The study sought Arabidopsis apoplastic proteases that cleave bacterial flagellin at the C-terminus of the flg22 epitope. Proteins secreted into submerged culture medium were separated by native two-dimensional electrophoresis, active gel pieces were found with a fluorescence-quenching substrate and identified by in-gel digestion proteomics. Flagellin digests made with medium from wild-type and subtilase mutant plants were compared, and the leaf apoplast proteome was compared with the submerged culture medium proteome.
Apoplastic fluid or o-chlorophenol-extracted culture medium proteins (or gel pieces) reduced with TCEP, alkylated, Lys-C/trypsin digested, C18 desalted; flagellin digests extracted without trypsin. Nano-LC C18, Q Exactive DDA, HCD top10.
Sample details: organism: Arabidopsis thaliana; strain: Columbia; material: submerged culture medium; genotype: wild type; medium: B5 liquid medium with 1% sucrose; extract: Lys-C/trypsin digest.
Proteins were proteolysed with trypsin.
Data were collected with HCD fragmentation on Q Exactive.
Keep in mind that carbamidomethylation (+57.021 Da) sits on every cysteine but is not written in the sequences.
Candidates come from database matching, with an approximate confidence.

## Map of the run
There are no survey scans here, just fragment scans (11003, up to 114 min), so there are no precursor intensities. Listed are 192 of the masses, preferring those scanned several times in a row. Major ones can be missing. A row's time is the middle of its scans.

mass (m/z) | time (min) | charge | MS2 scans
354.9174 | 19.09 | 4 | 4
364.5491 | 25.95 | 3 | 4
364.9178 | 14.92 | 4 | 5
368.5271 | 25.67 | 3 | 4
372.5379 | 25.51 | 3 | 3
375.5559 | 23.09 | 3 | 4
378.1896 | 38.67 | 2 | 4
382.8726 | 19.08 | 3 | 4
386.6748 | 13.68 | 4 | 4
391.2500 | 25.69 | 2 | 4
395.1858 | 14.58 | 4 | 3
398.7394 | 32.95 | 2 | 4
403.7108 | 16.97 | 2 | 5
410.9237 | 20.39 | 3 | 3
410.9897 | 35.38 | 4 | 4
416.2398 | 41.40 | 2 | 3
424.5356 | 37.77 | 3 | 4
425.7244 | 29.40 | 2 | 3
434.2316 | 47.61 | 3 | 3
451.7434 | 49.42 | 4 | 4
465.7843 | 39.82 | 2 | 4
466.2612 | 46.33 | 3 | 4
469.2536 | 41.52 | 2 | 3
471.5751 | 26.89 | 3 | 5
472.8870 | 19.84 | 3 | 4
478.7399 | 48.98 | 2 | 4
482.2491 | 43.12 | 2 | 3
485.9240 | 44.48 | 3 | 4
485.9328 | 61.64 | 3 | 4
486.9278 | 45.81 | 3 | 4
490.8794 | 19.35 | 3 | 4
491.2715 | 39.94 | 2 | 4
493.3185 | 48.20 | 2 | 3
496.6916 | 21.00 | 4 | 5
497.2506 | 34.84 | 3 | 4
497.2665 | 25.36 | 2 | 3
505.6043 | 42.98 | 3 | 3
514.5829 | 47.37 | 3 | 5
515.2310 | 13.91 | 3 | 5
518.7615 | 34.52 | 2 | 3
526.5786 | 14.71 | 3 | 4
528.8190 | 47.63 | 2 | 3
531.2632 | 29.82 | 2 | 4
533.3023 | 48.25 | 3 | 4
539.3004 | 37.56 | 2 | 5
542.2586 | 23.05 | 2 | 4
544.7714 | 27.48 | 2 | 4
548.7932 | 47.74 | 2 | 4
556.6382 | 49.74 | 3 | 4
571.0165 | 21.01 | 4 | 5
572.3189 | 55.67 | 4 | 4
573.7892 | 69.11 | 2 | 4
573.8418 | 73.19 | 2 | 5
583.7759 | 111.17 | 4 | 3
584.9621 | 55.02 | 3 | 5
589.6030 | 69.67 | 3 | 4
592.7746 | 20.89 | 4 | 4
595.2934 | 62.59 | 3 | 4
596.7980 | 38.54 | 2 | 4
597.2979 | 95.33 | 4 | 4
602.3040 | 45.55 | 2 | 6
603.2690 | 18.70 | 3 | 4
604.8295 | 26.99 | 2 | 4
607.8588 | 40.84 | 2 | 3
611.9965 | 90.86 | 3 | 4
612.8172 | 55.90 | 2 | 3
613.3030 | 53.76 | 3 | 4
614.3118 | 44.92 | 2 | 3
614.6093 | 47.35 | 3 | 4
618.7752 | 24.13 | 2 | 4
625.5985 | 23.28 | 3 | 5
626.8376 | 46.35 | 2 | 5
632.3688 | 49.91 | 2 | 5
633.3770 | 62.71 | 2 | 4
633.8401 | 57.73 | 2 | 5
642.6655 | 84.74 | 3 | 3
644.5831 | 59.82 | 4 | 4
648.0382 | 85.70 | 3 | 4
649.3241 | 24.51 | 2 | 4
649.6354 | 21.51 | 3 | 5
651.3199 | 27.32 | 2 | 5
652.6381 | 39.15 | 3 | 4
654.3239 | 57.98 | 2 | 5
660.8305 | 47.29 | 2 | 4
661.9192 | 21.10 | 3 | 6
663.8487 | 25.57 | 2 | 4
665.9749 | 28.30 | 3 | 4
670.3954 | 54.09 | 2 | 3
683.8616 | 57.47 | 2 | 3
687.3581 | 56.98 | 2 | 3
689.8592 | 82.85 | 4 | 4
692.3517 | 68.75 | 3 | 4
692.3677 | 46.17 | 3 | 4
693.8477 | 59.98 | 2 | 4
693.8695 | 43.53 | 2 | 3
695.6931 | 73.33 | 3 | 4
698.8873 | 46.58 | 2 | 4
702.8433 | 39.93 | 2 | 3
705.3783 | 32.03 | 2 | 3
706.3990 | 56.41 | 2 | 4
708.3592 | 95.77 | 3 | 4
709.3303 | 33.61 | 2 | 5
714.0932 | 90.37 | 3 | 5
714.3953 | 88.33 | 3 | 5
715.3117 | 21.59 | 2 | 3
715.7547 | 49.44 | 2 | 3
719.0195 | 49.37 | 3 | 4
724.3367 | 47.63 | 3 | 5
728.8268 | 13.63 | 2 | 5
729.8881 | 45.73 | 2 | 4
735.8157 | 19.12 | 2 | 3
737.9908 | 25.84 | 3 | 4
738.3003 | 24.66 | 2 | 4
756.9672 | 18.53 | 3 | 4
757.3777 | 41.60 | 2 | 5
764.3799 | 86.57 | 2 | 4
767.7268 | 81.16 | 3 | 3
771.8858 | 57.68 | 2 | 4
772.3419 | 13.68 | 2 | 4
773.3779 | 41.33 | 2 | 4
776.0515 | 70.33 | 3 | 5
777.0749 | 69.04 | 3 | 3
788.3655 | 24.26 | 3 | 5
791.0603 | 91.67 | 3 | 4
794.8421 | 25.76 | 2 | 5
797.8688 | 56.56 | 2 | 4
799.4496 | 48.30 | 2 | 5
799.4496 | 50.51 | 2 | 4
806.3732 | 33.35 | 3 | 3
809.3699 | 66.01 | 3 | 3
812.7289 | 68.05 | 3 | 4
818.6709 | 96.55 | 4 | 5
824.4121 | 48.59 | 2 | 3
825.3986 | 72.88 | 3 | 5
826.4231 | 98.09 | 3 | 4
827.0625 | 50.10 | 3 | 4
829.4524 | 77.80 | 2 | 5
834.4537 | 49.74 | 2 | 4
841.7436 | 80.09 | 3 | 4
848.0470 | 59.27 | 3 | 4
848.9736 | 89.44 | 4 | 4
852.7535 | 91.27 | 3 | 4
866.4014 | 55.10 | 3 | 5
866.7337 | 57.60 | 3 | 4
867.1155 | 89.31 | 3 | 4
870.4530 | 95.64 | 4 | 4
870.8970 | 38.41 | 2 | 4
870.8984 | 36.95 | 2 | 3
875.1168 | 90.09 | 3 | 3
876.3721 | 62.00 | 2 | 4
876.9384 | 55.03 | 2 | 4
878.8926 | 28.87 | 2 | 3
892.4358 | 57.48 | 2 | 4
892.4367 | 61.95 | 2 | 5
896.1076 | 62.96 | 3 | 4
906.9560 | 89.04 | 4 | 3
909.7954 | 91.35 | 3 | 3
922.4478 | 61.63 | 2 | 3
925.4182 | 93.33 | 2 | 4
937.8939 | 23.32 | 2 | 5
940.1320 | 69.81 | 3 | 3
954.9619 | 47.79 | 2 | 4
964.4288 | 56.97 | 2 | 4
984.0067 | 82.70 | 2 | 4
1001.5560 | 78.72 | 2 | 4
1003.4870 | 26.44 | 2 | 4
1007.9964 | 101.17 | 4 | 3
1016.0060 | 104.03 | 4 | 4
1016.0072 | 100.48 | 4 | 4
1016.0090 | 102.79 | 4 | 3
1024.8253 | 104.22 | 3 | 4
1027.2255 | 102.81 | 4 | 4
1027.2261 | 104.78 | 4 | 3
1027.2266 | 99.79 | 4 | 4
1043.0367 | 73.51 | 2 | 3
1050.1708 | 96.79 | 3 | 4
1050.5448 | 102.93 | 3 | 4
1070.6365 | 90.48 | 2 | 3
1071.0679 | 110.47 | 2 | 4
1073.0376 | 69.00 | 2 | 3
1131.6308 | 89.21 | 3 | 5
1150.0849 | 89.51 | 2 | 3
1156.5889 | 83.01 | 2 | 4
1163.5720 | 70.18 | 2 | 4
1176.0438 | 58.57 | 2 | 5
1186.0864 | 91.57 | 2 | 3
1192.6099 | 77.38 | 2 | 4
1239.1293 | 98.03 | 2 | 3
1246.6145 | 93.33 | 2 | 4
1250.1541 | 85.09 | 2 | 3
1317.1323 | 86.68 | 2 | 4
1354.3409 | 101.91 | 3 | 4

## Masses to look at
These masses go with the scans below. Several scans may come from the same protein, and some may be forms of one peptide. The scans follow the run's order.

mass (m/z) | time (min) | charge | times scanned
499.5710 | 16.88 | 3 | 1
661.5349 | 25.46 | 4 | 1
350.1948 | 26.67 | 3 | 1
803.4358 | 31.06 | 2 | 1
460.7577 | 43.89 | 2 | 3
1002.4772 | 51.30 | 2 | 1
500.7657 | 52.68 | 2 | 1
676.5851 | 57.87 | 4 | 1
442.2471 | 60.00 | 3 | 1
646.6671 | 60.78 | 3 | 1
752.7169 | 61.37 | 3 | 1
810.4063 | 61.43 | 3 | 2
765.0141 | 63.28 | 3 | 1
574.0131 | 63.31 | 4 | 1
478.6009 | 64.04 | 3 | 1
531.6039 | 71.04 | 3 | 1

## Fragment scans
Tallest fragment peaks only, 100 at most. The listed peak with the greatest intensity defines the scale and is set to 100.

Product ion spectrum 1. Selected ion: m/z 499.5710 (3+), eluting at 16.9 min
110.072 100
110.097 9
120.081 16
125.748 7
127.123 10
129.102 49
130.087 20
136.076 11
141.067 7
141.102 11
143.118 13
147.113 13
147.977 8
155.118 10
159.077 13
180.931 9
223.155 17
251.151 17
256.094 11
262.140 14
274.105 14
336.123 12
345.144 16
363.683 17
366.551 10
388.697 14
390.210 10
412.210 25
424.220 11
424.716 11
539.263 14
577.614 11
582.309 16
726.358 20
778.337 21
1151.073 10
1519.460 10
Top hit: HLM[Oxidation]ALHGAVCEDK
Conf.: confident, 99%
Ion assignments:
imm. H	110.072
y1-H2O+	129.102
y1-NH3+	130.087
y1+	147.113
a2+	223.155
b2+	251.151
y2+	262.140
b7++	388.697
b8++	424.220
b5+	582.309
y7+	778.337

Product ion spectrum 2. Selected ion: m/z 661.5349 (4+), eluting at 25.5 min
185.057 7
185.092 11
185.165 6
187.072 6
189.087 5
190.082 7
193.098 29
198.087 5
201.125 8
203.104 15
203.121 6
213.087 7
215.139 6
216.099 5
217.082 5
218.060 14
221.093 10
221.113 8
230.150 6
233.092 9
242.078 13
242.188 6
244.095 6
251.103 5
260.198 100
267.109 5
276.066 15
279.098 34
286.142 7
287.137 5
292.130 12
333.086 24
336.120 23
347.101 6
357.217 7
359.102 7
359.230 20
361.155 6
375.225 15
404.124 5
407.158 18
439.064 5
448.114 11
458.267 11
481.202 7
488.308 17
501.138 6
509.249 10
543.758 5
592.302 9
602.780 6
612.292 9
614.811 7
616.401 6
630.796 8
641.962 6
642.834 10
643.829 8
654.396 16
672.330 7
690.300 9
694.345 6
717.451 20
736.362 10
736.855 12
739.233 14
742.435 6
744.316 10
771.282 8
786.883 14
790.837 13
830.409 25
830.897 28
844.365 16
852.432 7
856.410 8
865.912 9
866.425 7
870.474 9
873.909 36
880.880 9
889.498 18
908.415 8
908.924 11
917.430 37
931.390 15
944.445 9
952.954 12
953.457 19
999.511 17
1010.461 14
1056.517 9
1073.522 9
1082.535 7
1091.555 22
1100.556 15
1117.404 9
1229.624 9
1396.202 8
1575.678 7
Top hit: AGYDGCDASSSTENHSDGDTKIDLK
Conf.: confident, 99%
Ion assignments:
y2-H2O+	242.188
y2+	260.198
b3+	292.130
internal-DGC	333.086
internal-GYD	336.120
internal-CDA	347.101
y3-H2O+	357.217
y6++	359.230
y3+	375.225
internal-GCDA	404.124
b4+	407.158
internal-DGCD	448.114
y4+	488.308
y11++	614.811
y5+	616.401
y6+	717.451
y13++	736.362
b7+	739.233
y14++	786.883
y15++	830.409
y16++	873.909
y8+	889.498
y17-H2O++	908.415
y17-NH3++	908.924
y17++	917.430
y18-NH3++	944.445
y18++	952.954
y18++ 13C	953.457
y19++	1010.461
y10+	1091.555

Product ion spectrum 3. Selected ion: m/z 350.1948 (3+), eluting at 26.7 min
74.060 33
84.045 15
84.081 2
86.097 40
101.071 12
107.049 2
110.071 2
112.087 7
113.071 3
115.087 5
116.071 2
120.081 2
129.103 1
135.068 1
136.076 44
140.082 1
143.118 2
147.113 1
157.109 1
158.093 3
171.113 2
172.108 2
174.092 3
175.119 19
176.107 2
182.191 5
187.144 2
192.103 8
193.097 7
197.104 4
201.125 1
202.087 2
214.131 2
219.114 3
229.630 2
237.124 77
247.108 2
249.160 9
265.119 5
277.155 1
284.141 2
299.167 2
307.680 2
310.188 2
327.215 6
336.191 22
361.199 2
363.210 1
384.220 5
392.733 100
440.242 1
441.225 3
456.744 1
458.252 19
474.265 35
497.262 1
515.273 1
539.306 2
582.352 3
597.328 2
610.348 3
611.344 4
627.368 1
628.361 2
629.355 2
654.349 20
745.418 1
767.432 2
Top hit: TYLGRPWR
Conf.: confident, 99%
Ion assignments:
a1+	74.060
imm. L/I	86.097
imm. R-NH3	112.087
imm. Y	136.076
internal-LG-CO	143.118
y1-H2O+	157.109
y1-NH3+	158.093
internal-LG	171.113
y1+	175.119
internal-GR	214.131
y3++	229.630
a2+	237.124
b2-H2O+	247.108
internal-YL-CO	249.160
b2+	265.119
internal-YL	277.155
internal-PW	284.141
y4-NH3++	299.167
y4++	307.680
internal-LGR	327.215
y5++	336.191
y2+	361.199
y6-NH3++	384.220
y6++	392.733
y3-H2O+	440.242
y3-NH3+	441.225
y3+	458.252
y7++	474.265
internal-GRPW	497.262
y4-NH3+	597.328
y5-NH3+	654.349
y6-NH3+	767.432

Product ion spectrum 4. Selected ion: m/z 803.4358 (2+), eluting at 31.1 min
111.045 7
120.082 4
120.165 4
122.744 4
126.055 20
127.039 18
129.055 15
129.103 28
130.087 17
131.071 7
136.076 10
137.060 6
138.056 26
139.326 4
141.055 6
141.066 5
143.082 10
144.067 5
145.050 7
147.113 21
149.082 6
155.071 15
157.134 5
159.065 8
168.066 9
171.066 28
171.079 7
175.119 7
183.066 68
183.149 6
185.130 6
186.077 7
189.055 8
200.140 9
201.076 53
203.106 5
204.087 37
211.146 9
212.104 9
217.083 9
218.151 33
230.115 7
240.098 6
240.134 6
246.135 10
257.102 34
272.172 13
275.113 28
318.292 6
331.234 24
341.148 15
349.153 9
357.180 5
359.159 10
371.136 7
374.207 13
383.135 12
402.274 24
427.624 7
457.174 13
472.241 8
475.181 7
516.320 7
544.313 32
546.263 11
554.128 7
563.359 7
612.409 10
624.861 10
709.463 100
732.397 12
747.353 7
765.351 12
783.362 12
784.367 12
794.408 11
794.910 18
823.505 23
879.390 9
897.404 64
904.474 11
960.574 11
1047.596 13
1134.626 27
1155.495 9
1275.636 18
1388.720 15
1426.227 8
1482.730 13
Top hit: AASELSSHNPPLALAK
Conf.: confident, 99%
Ion assignments:
y1-H2O+	129.103
y1-NH3+	130.087
b2+	143.082
y1+	147.113
internal-LA-CO	157.134
internal-PL-CO	183.149
internal-LA	185.130
y2-H2O+	200.140
internal-PL	211.146
b3-H2O+	212.104
internal-SE	217.083
y2+	218.151
b3+	230.115
y3+	331.234
b4-H2O+	341.148
b4+	359.159
y4+	402.274
b5+	472.241
b11++	546.263
internal-PPLALA	563.359
y6+	612.409
y7+	709.463
y14++	732.397
b8-H2O+	765.351
b8+	783.362
b8+ 13C	784.367
y8+	823.505
b9-H2O+	879.390
b9+	897.404
y9+	960.574
y10+	1047.596
y11+	1134.626
b13+	1275.636
b14+	1388.720

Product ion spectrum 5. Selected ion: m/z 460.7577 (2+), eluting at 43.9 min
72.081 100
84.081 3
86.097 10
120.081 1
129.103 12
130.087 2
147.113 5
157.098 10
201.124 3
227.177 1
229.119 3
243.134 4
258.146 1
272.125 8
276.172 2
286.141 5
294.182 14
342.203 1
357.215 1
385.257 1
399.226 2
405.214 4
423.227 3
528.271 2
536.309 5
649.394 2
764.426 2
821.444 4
Top hit: VGDILEFK
Conf.: confident, 99%
Ion assignments:
imm. V	72.081
imm. K-NH3	84.081
imm. L/I	86.097
imm. F	120.081
a2+	129.103
y1-NH3+	130.087
y1+	147.113
b2+	157.098
internal-DI-CO	201.124
internal-IL	227.177
internal-DI	229.119
internal-LE	243.134
b3+	272.125
y2-H2O+	276.172
internal-GDI	286.141
y2+	294.182
internal-DIL	342.203
internal-GDIL	399.226
y3-H2O+	405.214
y3+	423.227
y4+	536.309
y5+	649.394
y6+	764.426
y7+	821.444

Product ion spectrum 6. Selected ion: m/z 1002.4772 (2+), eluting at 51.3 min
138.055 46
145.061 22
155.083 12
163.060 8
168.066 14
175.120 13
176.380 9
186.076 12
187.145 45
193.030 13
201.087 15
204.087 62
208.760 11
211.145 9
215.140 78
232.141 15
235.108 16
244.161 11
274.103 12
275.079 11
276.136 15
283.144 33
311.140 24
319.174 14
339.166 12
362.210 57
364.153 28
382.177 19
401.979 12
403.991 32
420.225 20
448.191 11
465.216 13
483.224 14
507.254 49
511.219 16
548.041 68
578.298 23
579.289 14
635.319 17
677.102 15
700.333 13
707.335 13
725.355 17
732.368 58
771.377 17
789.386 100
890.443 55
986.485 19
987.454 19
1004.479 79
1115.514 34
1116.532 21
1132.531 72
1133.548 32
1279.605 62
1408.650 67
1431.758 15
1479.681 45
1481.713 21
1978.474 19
Top hit: TLFYAEFQNTGPGASTSGR
Conf.: confident, 99%
Ion assignments:
internal-SG	145.061
internal-GP	155.083
y1+	175.120
a2+	187.145
internal-AE	201.087
b2+	215.140
y2+	232.141
internal-YA	235.108
internal-FQ	276.136
internal-FY-CO	283.144
internal-FY	311.140
y3+	319.174
b3+	362.210
internal-YAE	364.153
internal-FYA	382.177
y4+	420.225
y5+	507.254
internal-FYAE	511.219
y6+	578.298
y7+	635.319
b6-H2O+	707.335
b6+	725.355
y8+	732.368
y9-H2O+	771.377
y9+	789.386
y10+	890.443
y11-NH3+	987.454
y11+	1004.479
y12-NH3+	1115.514
y12+	1132.531
y13+	1279.605
y14+	1408.650
y15+	1479.681

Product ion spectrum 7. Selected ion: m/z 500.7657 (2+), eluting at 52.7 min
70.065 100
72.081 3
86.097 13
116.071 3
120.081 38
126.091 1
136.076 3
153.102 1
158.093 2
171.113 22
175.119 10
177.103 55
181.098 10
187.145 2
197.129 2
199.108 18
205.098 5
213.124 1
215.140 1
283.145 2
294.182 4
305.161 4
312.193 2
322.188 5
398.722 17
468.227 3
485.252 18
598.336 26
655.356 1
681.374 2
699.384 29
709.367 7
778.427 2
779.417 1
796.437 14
Top hit: GFPTIYFR
Conf.: confident, 99%
Ion assignments:
imm. P	70.065
imm. L/I	86.097
imm. F	120.081
imm. Y	136.076
y1-NH3+	158.093
internal-PT-CO	171.113
y1+	175.119
a2+	177.103
internal-PT-H2O	181.098
internal-TI-CO	187.145
internal-TI-H2O	197.129
internal-PT	199.108
b2+	205.098
internal-TI	215.140
internal-PTI-H2O	294.182
y2-NH3+	305.161
internal-PTI	312.193
y2+	322.188
y6++	398.722
y3-NH3+	468.227
y3+	485.252
y4+	598.336
y5-H2O+	681.374
y5+	699.384
y6-H2O+	778.427
y6-NH3+	779.417
y6+	796.437

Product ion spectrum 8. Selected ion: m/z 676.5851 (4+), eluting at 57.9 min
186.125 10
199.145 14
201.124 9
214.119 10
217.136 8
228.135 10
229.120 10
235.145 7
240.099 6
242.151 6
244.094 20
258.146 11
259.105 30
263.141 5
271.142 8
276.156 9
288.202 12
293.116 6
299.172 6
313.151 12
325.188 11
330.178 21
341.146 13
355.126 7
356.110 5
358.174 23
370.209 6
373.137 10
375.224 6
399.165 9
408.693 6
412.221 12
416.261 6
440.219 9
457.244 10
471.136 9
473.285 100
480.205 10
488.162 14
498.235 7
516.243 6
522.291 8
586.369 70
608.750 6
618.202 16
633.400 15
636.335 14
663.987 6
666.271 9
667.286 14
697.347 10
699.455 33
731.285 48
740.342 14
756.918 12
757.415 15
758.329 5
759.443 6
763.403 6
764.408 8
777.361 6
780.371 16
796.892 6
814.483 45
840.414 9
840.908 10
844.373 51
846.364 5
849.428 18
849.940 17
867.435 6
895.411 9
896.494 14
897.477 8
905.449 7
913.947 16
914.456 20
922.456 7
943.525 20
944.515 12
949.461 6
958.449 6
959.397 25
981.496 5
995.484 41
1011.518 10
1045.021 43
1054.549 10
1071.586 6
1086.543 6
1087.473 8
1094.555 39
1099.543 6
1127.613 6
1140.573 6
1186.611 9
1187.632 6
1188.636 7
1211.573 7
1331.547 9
Top hit: SASGNVVVYEGDRTKEDFINFVEK
Conf.: confident, 99%
Ion assignments:
y2-H2O+	258.146
internal-SGN	259.105
internal-GNV	271.142
y2+	276.156
internal-SGNV	358.174
internal-GNVV	370.209
y3+	375.224
b5-H2O+	399.165
y11+++	457.244
b6-H2O+	498.235
b6+	516.243
y4+	522.291
y5+	636.335
y16+++	663.987
b8-NH3+	697.347
y12++	763.403
y14-H2O++	840.414
y14-NH3++	840.908
y14++	849.428
b17-H2O++	895.411
y7+	896.494
y15-NH3++	905.449
y15++	913.947
y15++ 13C	914.456
y16++	995.484
y8+	1011.518
y17++	1045.021
y18++	1094.555
y9+	1140.573

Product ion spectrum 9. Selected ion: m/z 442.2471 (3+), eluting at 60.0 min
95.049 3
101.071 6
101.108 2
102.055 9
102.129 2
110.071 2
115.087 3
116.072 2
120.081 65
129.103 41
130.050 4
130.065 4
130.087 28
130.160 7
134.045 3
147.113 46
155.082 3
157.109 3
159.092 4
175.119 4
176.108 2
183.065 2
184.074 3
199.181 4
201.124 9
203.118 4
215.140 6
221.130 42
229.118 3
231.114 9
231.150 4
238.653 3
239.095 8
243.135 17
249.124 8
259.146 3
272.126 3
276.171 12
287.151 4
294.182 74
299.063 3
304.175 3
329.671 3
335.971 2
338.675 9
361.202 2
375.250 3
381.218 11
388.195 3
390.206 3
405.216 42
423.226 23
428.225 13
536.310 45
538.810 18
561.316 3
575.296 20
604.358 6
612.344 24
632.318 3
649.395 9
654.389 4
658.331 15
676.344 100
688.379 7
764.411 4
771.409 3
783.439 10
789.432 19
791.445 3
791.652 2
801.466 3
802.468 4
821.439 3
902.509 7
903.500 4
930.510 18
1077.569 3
Relative to scan 5, this peptide measures about 404.22 Da heavier. Shared peaks include that scan's y1+, y2+, y3+, y4+, y5+ and y7+. Moved by the same mass: scan 5's b2+ to 561.316 (b5+ here), b3+ to 676.344 (b6+ here).
Top hit: TFRVGDILEFK
Conf.: confident, 99%
Ion assignments:
imm. K	101.108
imm. E	102.055
imm. F	120.081
y1-H2O+	129.103
y1-NH3+	130.087
y1+	147.113
internal-DI-CO	201.124
b3++	203.118
internal-LE-CO	215.140
a2+	221.130
internal-DI	229.118
b2-H2O+	231.114
internal-LE	243.135
b2+	249.124
internal-VGD	272.126
y2-H2O+	276.171
y2+	294.182
internal-FR	304.175
b6-H2O++	329.671
b6++	338.675
b3-NH3+	388.195
internal-LEF	390.206
y3-H2O+	405.216
y3+	423.226
internal-RVGD	428.225
y4+	536.310
y9++	538.810
b5+	561.316
y10++	612.344
y5+	649.395
b6-H2O+	658.331
b6+	676.344
b7-H2O+	771.409
b7+	789.432
y7+	821.439
b8+	902.509

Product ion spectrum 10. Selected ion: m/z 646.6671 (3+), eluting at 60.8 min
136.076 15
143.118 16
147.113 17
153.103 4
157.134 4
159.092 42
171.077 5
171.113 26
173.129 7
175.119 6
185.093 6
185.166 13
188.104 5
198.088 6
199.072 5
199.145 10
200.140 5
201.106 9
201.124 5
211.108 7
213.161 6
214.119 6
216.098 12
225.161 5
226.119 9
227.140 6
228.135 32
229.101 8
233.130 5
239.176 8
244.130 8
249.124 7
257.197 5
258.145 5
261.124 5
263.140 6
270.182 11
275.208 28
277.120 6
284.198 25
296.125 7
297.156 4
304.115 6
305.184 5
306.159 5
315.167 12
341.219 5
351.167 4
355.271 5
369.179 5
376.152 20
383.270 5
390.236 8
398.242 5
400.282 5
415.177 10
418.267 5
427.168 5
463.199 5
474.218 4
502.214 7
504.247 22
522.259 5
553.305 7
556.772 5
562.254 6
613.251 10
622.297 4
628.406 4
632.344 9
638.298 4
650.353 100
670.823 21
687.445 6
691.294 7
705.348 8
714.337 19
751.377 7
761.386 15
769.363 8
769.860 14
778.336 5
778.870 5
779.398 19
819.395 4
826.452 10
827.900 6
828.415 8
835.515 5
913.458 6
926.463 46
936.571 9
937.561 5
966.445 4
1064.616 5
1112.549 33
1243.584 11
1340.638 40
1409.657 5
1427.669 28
Top hit: IGIVQSPMWFEPYDKK
Conf.: confident, 99%
Ion assignments:
imm. Y	136.076
a2+	143.118
y1+	147.113
b2-H2O+	153.103
imm. W	159.092
b2+	171.113
internal-SP	185.093
internal-IV-CO	185.166
internal-QS-CO	188.104
internal-QS-H2O	198.088
internal-VQ-CO	200.140
internal-PM-CO	201.106
internal-IV	213.161
internal-QS	216.098
internal-VQ	228.135
internal-PM	229.101
internal-PY-CO	233.130
internal-DK	244.130
internal-FE-CO	249.124
y2-H2O+	257.197
internal-PY	261.124
internal-GIV	270.182
y2+	275.208
internal-FE	277.120
b3+	284.198
internal-VQS-H2O	297.156
internal-VQS	315.167
internal-IVQ	341.219
a4+	355.271
internal-PYD	376.152
b4+	383.270
y3+	390.236
internal-GIVQ	398.242
internal-WFE	463.199
internal-SPMW	502.214
internal-PYDK	504.247
y4+	553.305
y8++	556.772
internal-PMWF	562.254
y9++	622.297
y5-H2O+	632.344
y5+	650.353
y10++	670.823
internal-PMWFE	691.294
y11++	714.337
y6-H2O+	761.386
y12-H2O++	769.363
y12-NH3++	769.860
y6+	779.398
y13-NH3++	819.395
b8+	826.452
y13++	827.900
y7+	926.463
y8+	1112.549
y9+	1243.584
y10+	1340.638
y11-H2O+	1409.657
y11+	1427.669

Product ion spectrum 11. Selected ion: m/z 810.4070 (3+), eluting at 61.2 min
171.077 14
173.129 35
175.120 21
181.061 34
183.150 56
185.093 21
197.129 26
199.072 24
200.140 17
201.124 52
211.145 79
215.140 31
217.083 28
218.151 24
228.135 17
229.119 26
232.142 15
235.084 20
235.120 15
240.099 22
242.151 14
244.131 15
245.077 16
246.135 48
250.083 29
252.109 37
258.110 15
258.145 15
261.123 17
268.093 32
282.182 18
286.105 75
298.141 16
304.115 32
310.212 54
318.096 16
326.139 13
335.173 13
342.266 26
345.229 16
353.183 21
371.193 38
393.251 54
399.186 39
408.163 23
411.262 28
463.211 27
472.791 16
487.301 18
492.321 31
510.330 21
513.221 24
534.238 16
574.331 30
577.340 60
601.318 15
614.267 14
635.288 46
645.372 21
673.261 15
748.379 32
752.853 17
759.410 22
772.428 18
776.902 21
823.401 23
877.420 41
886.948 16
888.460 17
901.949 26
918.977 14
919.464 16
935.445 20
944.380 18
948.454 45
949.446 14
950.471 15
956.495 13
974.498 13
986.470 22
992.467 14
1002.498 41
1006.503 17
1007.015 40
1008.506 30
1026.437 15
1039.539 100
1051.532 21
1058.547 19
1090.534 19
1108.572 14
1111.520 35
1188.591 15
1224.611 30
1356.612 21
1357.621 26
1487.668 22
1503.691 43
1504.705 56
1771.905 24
Top hit: ESSIPLVTVFDSDPNNHPYVAK
Conf.: fairly confident, 90%
Ion assignments:
b2-H2O+	199.072
y2-H2O+	200.140
y2-NH3+	201.124
b2+	217.083
y2+	218.151
b3-H2O+	286.105
b3+	304.115
internal-PLV	310.212
internal-DSD	318.096
b4-H2O+	399.186
internal-SIPL	411.262
internal-PLVTV	510.330
y5+	577.340
y16++	901.949
y18++	1007.015
y9+	1039.539
y12+	1356.612
y12+ 13C	1357.621
y13+	1503.691
y13+ 13C	1504.705
Probably co-isolated: NHFNCSTTTPYM[Oxidation]PHLSLLYAELTEEEK [z=4] - b2+ 252.109, b4+ 513.221, y5+ 635.288, y6+ 748.379, y7+ 877.420, y8+ 948.454, y9+ 1111.520, y10+ 1224.611

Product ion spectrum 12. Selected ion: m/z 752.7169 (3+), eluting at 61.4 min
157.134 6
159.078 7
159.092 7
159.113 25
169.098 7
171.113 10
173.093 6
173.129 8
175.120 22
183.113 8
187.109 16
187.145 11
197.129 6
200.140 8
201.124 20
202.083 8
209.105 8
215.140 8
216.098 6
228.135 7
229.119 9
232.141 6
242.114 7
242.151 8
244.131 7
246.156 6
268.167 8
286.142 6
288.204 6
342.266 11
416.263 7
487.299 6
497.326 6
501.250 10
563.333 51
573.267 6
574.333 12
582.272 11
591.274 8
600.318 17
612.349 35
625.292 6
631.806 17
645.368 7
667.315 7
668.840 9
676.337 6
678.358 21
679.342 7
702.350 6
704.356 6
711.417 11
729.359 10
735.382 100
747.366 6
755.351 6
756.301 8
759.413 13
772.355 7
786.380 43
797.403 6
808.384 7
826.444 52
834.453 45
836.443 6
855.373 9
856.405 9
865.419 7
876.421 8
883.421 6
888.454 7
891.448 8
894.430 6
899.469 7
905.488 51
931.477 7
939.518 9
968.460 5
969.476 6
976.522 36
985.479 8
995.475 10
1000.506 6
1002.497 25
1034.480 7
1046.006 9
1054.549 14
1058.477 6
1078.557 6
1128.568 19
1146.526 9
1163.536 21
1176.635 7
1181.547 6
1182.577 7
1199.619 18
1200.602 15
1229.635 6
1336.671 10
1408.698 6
Top hit: SVGGGTTTFNSATVAAVGDGFIAR
Conf.: confident, 99%
Ion assignments:
a2+	159.113
b2-H2O+	169.098
y1+	175.120
b2+	187.109
internal-GGT	216.098
internal-AVG	228.135
internal-VAA	242.151
b3+	244.131
y2+	246.156
y5+	563.333
y6+	678.358
y7+	735.382
b9+	808.384
y8+	834.453
y9-NH3+	888.454
y18++	899.469
y9+	905.488
y20-H2O++	969.476
y10+	976.522
b13-H2O+	1163.536
y12+	1176.635
b13+	1181.547
Probably co-isolated: LRQVDVDLDSNSAWAHAGATIGEVYYR [z=4] - y3+ 501.250, y4+ 600.318, b5+ 612.349, b6+ 711.417, y5+ 729.359, y6+ 786.380, b7+ 826.444, y10+ 1128.568, y12+ 1336.671

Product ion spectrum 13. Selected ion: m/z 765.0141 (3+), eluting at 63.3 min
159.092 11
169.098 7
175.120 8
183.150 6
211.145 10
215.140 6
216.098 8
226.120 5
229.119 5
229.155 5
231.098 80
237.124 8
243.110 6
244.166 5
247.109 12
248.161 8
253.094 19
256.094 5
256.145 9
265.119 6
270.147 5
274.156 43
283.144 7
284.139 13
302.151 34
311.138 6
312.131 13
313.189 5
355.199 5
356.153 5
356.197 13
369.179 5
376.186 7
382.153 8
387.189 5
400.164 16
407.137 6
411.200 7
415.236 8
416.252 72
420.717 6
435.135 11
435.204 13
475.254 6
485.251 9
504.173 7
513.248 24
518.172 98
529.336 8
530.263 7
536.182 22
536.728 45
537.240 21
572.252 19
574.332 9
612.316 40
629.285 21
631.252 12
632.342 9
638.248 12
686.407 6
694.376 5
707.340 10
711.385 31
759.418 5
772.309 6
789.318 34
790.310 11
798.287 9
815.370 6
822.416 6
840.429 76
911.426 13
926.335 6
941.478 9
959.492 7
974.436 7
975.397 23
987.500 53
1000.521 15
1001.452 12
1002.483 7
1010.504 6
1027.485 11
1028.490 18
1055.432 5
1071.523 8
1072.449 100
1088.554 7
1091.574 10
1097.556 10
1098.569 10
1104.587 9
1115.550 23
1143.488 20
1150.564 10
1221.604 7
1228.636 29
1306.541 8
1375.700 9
Top hit: HDFIVVEFYAPWCGHCQK
Conf.: confident, 99%
Ion assignments:
imm. W	159.092
b2+	253.094
b6++	356.197
internal-DFI	376.186
b3-H2O+	382.153
b3+	400.164
b7++	420.717
y3+	435.204
internal-DFIV	475.254
b8-H2O++	485.251
b4+	513.248
y8++	536.728
b5+	612.316
y5+	629.285
b6+	711.385
y6+	789.318
internal-PWCGHC	798.287
b7-H2O+	822.416
b7+	840.429
y7+	975.397
b8+	987.500
y8-NH3+	1055.432
y8+	1072.449
y9+	1143.488
b9+	1150.564
b10+	1221.604
y10+	1306.541

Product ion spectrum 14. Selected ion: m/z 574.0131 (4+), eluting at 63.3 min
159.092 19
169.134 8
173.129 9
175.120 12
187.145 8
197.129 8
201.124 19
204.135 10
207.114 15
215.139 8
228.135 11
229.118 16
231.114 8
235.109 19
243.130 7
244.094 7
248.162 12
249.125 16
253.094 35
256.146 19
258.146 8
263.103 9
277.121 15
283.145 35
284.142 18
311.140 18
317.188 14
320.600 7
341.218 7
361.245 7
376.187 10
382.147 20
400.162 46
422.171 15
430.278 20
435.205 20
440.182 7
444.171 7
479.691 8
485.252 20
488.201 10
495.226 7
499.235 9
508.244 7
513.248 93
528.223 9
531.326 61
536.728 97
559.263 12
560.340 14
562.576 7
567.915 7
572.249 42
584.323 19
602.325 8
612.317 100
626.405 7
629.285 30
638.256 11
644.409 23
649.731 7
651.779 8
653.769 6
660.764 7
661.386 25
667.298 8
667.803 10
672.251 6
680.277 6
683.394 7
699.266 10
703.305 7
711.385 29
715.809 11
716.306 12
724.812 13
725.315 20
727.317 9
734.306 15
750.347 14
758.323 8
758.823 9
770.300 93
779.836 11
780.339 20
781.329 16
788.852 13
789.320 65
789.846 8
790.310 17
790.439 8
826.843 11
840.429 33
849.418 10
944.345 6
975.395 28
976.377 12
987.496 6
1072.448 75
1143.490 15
The same neutral mass as scan 13, at another charge and at about the same time. Recurring here: scan 13's b8+, y3+, y5+, y6+, y7+, y8+, y8++ and y9+.
Top hit: HDFIVVEFYAPWCGHCQK
Conf.: confident, 99%
Ion assignments:
imm. W	159.092
internal-VE-CO	201.124
internal-YA-CO	207.114
internal-VE	229.118
internal-YA	235.109
internal-EF-CO	249.125
b2+	253.094
internal-PW-CO	256.146
y2-NH3+	258.146
internal-DF	263.103
internal-EF	277.121
internal-FY-CO	283.145
internal-PW	284.142
internal-FY	311.140
internal-DFI	376.187
b3+	400.162
internal-EFY-H2O	422.171
y3+	435.205
internal-EFY	440.182
internal-PWC	444.171
y7-NH3++	479.691
b8-H2O++	485.252
y7++	488.201
b4+	513.248
y12+++	528.223
y8++	536.728
y9++	572.249
a5+	584.323
b5+	612.317
y5+	629.285
internal-PWCGH	638.256
a6+	683.394
b6+	711.385
y11++	727.317
y6+	789.320
b7+	840.429
y7+	975.395
b8+	987.496
y8+	1072.448
y9+	1143.490

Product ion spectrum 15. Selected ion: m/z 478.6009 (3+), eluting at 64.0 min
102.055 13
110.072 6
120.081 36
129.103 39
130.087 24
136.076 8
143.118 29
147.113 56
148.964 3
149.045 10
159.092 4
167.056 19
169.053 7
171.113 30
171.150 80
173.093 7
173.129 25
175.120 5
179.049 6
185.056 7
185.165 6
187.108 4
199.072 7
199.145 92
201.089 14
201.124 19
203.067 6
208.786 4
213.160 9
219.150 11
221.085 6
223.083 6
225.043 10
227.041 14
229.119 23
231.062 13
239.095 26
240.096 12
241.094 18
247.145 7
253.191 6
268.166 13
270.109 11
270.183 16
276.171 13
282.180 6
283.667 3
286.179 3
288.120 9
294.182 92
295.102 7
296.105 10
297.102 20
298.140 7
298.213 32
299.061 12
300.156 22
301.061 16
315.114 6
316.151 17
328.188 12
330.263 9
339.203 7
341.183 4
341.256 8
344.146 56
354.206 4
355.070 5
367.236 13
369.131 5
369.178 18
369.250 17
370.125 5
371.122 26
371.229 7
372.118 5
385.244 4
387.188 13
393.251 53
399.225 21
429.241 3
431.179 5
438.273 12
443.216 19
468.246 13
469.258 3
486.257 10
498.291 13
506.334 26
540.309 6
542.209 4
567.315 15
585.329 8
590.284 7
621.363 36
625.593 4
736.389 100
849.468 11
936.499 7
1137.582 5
Top hit: VVVAESLDDIVFK
Conf.: confident, 99%
Ion assignments:
imm. E	102.055
imm. F	120.081
y1-H2O+	129.103
y1-NH3+	130.087
internal-VA-CO	143.118
y1+	147.113
internal-VA	171.113
a2+	171.150
internal-AE-CO	173.093
internal-SL-CO	173.129
internal-IV-CO	185.165
b2+	199.145
internal-AE	201.089
internal-SL	201.124
internal-DD-CO	203.067
internal-IV	213.160
internal-VF-CO	219.150
internal-LD	229.119
internal-DD	231.062
internal-VF	247.145
internal-AES-H2O	270.109
internal-VVA	270.183
y2-H2O+	276.171
internal-AES	288.120
y2+	294.182
internal-SLD-H2O	298.140
b3+	298.213
internal-VAE	300.156
internal-SLD	316.151
internal-DIV	328.188
a4+	341.256
internal-LDD	344.146
b4+	369.250
internal-VAES	387.188
y3+	393.251
internal-VVAE	399.225
internal-SLDD	431.179
internal-DDIV	443.216
b5+	498.291
y4+	506.334
b6-H2O+	567.315
b6+	585.329
y5+	621.363
y6+	736.389
y7+	849.468
y8+	936.499

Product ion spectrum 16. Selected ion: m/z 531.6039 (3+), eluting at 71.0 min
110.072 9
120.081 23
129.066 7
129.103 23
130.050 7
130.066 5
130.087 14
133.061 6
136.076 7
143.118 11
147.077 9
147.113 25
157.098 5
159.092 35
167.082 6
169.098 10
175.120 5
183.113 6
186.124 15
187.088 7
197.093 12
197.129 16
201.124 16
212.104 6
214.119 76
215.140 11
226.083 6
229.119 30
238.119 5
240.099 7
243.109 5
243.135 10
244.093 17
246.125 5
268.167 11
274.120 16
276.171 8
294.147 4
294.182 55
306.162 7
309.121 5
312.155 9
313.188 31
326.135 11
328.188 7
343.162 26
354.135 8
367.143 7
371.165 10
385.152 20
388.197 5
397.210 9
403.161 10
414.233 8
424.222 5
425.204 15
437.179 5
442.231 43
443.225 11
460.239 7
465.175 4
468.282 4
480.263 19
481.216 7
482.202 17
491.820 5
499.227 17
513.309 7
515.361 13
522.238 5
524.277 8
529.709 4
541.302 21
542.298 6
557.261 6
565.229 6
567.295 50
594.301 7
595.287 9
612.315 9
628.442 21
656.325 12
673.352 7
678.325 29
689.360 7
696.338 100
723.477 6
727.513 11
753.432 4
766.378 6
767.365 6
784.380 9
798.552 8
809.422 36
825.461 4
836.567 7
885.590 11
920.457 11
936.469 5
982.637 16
Top hit: VNVEVDQIESWFK
Conf.: confident, 99%
Ion assignments:
imm. F	120.081
y1-H2O+	129.103
y1-NH3+	130.087
y1+	147.113
imm. W	159.092
a2+	186.124
b2-NH3+	197.093
internal-VE-CO	201.124
b2+	214.119
internal-IE-CO	215.140
internal-VE	229.119
internal-IE	243.135
internal-DQ	244.093
internal-SW-CO	246.125
internal-SW	274.120
y2-H2O+	276.171
y2+	294.182
b3+	313.188
internal-VEV	328.188
internal-NVE	343.162
internal-ESW-H2O	385.152
internal-ESW	403.161
a4+	414.233
b4-H2O+	424.222
b4-NH3+	425.204
b4+	442.231
y7-H2O++	460.239
y3+	480.263
a5+	513.309
b5-NH3+	524.277
b5+	541.302
y4+	567.295
b6+	656.325
y5-H2O+	678.325
y5+	696.338
b7-H2O+	766.378
b7-NH3+	767.365
b7+	784.380
y6+	809.422
y7-NH3+	920.457

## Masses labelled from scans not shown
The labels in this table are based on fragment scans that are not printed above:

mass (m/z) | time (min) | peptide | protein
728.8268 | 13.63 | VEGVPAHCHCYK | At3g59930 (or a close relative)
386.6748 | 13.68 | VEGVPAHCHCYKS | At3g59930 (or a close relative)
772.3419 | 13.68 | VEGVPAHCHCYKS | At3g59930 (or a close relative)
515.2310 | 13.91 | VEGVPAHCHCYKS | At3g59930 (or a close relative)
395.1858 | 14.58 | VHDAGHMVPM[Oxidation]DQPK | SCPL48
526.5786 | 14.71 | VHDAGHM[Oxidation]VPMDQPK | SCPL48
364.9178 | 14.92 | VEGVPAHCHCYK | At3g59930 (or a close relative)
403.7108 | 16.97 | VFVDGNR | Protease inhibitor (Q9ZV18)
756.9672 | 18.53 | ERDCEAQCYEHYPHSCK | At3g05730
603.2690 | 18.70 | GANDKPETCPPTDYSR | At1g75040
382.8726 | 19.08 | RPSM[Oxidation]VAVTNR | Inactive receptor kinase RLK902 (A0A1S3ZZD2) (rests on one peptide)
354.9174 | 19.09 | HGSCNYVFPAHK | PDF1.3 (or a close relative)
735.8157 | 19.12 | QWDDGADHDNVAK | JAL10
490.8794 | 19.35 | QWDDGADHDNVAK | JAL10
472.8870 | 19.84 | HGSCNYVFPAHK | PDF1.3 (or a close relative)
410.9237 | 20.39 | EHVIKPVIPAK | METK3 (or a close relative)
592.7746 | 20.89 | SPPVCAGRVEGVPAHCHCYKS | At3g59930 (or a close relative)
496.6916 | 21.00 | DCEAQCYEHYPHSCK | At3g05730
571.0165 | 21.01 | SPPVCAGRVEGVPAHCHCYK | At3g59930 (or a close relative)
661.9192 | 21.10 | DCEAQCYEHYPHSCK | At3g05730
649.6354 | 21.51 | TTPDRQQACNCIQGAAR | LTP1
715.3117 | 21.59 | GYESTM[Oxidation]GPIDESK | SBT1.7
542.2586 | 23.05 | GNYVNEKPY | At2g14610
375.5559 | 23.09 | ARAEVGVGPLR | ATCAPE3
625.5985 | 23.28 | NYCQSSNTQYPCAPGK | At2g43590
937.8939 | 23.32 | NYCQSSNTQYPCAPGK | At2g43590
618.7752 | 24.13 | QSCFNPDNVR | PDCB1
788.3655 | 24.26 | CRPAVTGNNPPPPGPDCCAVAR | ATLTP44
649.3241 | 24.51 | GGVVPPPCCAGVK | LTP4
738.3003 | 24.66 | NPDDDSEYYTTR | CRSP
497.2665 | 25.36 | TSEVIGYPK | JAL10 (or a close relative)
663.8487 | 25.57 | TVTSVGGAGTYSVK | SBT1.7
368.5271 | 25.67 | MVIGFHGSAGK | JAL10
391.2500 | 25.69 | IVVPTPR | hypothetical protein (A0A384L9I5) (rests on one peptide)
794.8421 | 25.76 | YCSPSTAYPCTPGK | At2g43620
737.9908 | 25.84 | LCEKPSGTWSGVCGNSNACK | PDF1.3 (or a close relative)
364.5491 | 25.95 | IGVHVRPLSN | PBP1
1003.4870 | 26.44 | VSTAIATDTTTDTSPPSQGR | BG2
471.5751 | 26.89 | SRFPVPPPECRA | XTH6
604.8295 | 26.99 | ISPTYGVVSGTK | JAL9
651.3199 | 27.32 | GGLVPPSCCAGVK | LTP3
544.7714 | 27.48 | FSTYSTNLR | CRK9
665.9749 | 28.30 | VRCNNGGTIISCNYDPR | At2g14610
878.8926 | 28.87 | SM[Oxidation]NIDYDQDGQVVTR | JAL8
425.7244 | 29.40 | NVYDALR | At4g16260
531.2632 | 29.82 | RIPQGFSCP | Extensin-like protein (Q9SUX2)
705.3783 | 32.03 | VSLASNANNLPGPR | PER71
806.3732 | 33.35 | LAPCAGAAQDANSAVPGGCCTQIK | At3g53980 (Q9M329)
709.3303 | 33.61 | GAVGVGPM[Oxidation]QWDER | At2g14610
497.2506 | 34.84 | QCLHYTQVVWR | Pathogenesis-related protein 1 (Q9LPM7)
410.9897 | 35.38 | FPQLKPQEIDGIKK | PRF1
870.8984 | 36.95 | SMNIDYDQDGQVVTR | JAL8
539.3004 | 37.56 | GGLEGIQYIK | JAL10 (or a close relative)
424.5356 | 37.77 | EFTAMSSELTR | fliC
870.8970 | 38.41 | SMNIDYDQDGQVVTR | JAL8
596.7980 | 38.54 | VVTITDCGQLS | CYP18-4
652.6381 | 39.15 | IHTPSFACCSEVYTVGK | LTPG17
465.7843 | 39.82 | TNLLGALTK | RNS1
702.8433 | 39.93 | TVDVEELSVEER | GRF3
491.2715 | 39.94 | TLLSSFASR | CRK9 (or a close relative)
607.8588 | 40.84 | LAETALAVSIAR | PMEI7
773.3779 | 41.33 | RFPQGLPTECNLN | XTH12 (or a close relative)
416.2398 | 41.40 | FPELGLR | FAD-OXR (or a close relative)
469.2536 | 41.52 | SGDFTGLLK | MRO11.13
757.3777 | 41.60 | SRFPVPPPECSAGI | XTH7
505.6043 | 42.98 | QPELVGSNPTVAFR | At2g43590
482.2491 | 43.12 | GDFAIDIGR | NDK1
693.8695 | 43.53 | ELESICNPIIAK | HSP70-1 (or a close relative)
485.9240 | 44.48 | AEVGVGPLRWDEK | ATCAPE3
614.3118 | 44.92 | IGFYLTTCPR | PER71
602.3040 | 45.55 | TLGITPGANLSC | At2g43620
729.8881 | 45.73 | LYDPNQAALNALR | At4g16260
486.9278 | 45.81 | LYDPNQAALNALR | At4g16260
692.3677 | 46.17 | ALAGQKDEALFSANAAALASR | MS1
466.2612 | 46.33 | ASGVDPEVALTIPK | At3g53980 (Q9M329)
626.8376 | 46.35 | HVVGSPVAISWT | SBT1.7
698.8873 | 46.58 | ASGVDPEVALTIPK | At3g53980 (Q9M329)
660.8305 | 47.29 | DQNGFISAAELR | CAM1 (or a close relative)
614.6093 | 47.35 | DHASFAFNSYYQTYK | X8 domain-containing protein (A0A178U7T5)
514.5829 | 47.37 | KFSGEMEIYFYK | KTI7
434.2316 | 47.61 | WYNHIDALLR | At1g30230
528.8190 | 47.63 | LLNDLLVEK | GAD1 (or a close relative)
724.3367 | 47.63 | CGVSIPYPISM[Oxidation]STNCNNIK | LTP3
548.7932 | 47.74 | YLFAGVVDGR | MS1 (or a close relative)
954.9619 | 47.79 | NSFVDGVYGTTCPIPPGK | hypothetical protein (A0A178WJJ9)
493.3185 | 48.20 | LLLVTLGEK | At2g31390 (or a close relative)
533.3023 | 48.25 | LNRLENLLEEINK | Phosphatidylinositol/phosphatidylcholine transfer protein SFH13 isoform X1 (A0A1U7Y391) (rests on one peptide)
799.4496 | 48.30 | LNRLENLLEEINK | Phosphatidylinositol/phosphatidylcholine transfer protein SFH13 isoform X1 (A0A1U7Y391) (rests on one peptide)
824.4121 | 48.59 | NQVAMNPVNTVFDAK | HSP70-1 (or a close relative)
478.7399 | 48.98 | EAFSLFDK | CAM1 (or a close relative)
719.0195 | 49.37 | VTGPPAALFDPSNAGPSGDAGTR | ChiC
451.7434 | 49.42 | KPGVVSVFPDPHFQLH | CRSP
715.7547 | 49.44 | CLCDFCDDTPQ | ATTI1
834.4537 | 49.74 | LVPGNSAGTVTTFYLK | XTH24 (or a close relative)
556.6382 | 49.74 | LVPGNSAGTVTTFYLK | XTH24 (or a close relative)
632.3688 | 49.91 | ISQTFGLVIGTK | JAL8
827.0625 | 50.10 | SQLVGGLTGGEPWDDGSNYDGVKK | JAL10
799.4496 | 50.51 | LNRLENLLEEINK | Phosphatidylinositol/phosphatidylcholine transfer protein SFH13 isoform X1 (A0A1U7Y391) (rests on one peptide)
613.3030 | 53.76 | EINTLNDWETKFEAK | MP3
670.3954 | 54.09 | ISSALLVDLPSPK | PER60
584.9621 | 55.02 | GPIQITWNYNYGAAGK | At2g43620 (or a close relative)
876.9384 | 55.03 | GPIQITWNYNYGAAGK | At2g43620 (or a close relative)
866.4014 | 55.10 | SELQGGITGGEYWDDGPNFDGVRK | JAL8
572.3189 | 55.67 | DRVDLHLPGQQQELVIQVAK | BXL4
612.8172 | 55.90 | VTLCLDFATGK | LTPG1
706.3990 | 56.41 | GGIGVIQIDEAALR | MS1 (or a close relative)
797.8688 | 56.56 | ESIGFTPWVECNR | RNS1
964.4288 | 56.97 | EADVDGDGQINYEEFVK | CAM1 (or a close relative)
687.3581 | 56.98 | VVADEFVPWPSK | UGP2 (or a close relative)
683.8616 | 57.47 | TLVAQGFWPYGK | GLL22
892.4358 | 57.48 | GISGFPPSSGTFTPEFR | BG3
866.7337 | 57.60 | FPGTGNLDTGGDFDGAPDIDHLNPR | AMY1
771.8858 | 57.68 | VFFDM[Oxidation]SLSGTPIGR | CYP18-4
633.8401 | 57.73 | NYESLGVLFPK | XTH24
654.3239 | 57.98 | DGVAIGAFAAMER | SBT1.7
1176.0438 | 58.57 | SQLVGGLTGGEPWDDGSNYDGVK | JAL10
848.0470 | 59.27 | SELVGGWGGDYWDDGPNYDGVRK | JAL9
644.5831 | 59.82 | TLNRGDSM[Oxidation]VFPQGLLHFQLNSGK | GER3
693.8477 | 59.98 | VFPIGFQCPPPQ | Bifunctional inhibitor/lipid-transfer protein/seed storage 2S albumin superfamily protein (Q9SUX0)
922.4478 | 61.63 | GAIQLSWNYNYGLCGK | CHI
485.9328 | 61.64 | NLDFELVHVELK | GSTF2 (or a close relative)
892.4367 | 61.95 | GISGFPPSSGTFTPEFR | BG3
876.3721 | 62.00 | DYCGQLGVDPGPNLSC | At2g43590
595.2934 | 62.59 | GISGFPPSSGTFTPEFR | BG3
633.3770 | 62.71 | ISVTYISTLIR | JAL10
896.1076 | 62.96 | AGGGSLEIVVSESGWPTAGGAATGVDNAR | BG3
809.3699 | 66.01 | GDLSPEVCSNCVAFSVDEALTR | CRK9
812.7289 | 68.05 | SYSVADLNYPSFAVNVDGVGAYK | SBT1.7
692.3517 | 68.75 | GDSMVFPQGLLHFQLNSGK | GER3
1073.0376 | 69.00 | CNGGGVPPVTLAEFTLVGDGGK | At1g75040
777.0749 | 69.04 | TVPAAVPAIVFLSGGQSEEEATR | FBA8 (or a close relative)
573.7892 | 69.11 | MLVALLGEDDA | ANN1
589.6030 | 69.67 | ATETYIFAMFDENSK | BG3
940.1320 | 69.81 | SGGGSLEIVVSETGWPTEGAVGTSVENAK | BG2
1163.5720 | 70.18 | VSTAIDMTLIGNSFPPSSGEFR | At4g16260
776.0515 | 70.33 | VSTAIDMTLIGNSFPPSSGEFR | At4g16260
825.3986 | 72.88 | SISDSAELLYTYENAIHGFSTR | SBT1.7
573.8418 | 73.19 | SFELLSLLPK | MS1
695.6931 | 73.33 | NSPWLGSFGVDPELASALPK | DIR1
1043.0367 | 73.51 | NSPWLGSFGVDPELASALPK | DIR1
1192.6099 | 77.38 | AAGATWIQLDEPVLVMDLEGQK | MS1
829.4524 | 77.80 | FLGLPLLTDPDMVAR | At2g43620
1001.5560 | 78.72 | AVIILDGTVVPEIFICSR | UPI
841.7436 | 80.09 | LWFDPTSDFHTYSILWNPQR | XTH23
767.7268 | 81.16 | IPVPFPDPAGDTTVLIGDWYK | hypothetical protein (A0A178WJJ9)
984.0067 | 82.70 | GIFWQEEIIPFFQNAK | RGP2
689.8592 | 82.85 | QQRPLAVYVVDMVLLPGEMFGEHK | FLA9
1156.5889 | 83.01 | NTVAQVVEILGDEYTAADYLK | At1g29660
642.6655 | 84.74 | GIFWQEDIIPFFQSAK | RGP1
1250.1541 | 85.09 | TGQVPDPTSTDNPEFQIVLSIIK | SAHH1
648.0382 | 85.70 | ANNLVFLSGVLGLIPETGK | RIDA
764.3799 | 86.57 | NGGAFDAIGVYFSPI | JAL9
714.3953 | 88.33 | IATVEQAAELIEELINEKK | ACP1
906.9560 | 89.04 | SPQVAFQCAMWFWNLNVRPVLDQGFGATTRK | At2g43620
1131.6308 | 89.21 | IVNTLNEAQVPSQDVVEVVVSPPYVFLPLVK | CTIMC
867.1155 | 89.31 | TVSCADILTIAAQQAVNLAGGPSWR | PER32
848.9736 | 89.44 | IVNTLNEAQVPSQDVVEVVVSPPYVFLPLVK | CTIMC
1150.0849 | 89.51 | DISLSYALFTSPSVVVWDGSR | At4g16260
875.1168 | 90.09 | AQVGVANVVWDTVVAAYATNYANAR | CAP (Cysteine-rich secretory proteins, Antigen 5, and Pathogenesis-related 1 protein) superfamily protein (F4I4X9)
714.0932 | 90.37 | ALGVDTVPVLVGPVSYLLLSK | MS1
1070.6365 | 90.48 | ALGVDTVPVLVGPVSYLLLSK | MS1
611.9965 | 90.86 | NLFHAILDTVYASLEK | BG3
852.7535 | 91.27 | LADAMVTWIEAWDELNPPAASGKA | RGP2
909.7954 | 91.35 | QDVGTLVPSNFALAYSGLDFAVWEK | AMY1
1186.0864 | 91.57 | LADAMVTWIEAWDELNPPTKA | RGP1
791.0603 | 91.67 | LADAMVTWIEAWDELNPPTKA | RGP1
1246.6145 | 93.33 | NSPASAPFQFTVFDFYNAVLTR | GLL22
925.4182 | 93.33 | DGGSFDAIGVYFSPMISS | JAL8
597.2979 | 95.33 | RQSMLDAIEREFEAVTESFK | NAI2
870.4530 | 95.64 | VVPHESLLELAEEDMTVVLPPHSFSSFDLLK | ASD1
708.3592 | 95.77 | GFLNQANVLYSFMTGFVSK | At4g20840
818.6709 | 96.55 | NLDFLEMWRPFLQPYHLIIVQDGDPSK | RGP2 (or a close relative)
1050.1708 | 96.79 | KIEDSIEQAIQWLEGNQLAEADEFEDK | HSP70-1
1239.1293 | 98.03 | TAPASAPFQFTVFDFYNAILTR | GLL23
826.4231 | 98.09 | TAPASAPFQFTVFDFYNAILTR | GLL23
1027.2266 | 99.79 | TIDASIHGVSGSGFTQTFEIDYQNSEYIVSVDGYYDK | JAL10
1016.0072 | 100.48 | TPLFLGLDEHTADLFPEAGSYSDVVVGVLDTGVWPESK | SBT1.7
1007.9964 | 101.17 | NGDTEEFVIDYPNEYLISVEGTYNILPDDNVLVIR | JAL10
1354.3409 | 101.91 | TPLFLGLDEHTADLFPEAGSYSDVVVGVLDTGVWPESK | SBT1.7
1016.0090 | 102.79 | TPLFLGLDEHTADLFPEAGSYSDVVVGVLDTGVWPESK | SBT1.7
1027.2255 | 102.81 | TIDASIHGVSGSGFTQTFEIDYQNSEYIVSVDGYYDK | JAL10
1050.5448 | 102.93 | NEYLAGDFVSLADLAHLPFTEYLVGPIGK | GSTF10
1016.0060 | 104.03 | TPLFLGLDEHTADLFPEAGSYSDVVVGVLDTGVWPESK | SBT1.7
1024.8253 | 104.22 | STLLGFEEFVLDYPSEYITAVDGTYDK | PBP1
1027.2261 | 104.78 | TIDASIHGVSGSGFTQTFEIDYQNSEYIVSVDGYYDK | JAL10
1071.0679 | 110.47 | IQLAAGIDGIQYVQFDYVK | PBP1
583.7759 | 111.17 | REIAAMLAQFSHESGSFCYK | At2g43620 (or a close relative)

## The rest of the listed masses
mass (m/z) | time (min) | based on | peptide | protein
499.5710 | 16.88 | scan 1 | HLM[Oxidation]ALHGAVCEDK | BGLU25
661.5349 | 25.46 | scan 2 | AGYDGCDASSSTENHSDGDTKIDLK | At2g44790
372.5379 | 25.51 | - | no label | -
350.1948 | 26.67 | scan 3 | TYLGRPWR | PME17 (or a close relative)
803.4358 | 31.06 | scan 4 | AASELSSHNPPLALAK | PDIL1-2
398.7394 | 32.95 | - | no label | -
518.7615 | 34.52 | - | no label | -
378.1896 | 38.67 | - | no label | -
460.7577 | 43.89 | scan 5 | VGDILEFK | At2g44790
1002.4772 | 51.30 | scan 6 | TLFYAEFQNTGPGASTSGR | PME17
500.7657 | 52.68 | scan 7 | GFPTIYFR | PDIL1-2
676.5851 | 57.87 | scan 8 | SASGNVVVYEGDRTKEDFINFVEK | PDIL1-2
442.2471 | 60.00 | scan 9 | TFRVGDILEFK | At2g44790
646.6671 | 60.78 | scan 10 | IGIVQSPMWFEPYDKK | BGLU25
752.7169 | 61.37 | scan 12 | SVGGGTTTFNSATVAAVGDGFIAR | PME17
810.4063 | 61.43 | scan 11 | ESSIPLVTVFDSDPNNHPYVAK | PDIL1-2
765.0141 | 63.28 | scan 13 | HDFIVVEFYAPWCGHCQK | PDIL1-2
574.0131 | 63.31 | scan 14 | HDFIVVEFYAPWCGHCQK | PDIL1-2
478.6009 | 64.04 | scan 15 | VVVAESLDDIVFK | PDIL1-2
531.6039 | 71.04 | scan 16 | VNVEVDQIESWFK | PDIL1-2
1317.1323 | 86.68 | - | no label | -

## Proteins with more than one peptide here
- Scans 1 and 10: 2 peptides of Probable inactive beta-glucosidase 25 (BGLU25, O82772, Arabidopsis thaliana). These scans cover residues 268-283 and 449-461 of its 531 residues.
- Scans 2, 5 and 9: 3 peptides of Uclacyanin-2 (At2g44790, O80517, Arabidopsis thaliana). These scans cover residues 50-60 and 73-97 of its 202 residues.
- Scans 3, 6 and 12: 3 peptides of Probable pectinesterase/pectinesterase inhibitor 17 (PME17, O22149, Arabidopsis thaliana). These scans cover residues 270-293, 414-421 and 453-471 of its 511 residues. 1 of the peptides could also come from a close relative.
- Scans 4, 7, 8, 11, 13, 14, 15 and 16: 7 peptides of Protein disulfide isomerase-like 1-2 (PDIL1-2, Q9SRG3, Arabidopsis thaliana). These scans cover residues 46-63, 71-86, 238-259, 338-350, 376-388 and 446-477 of its 508 residues.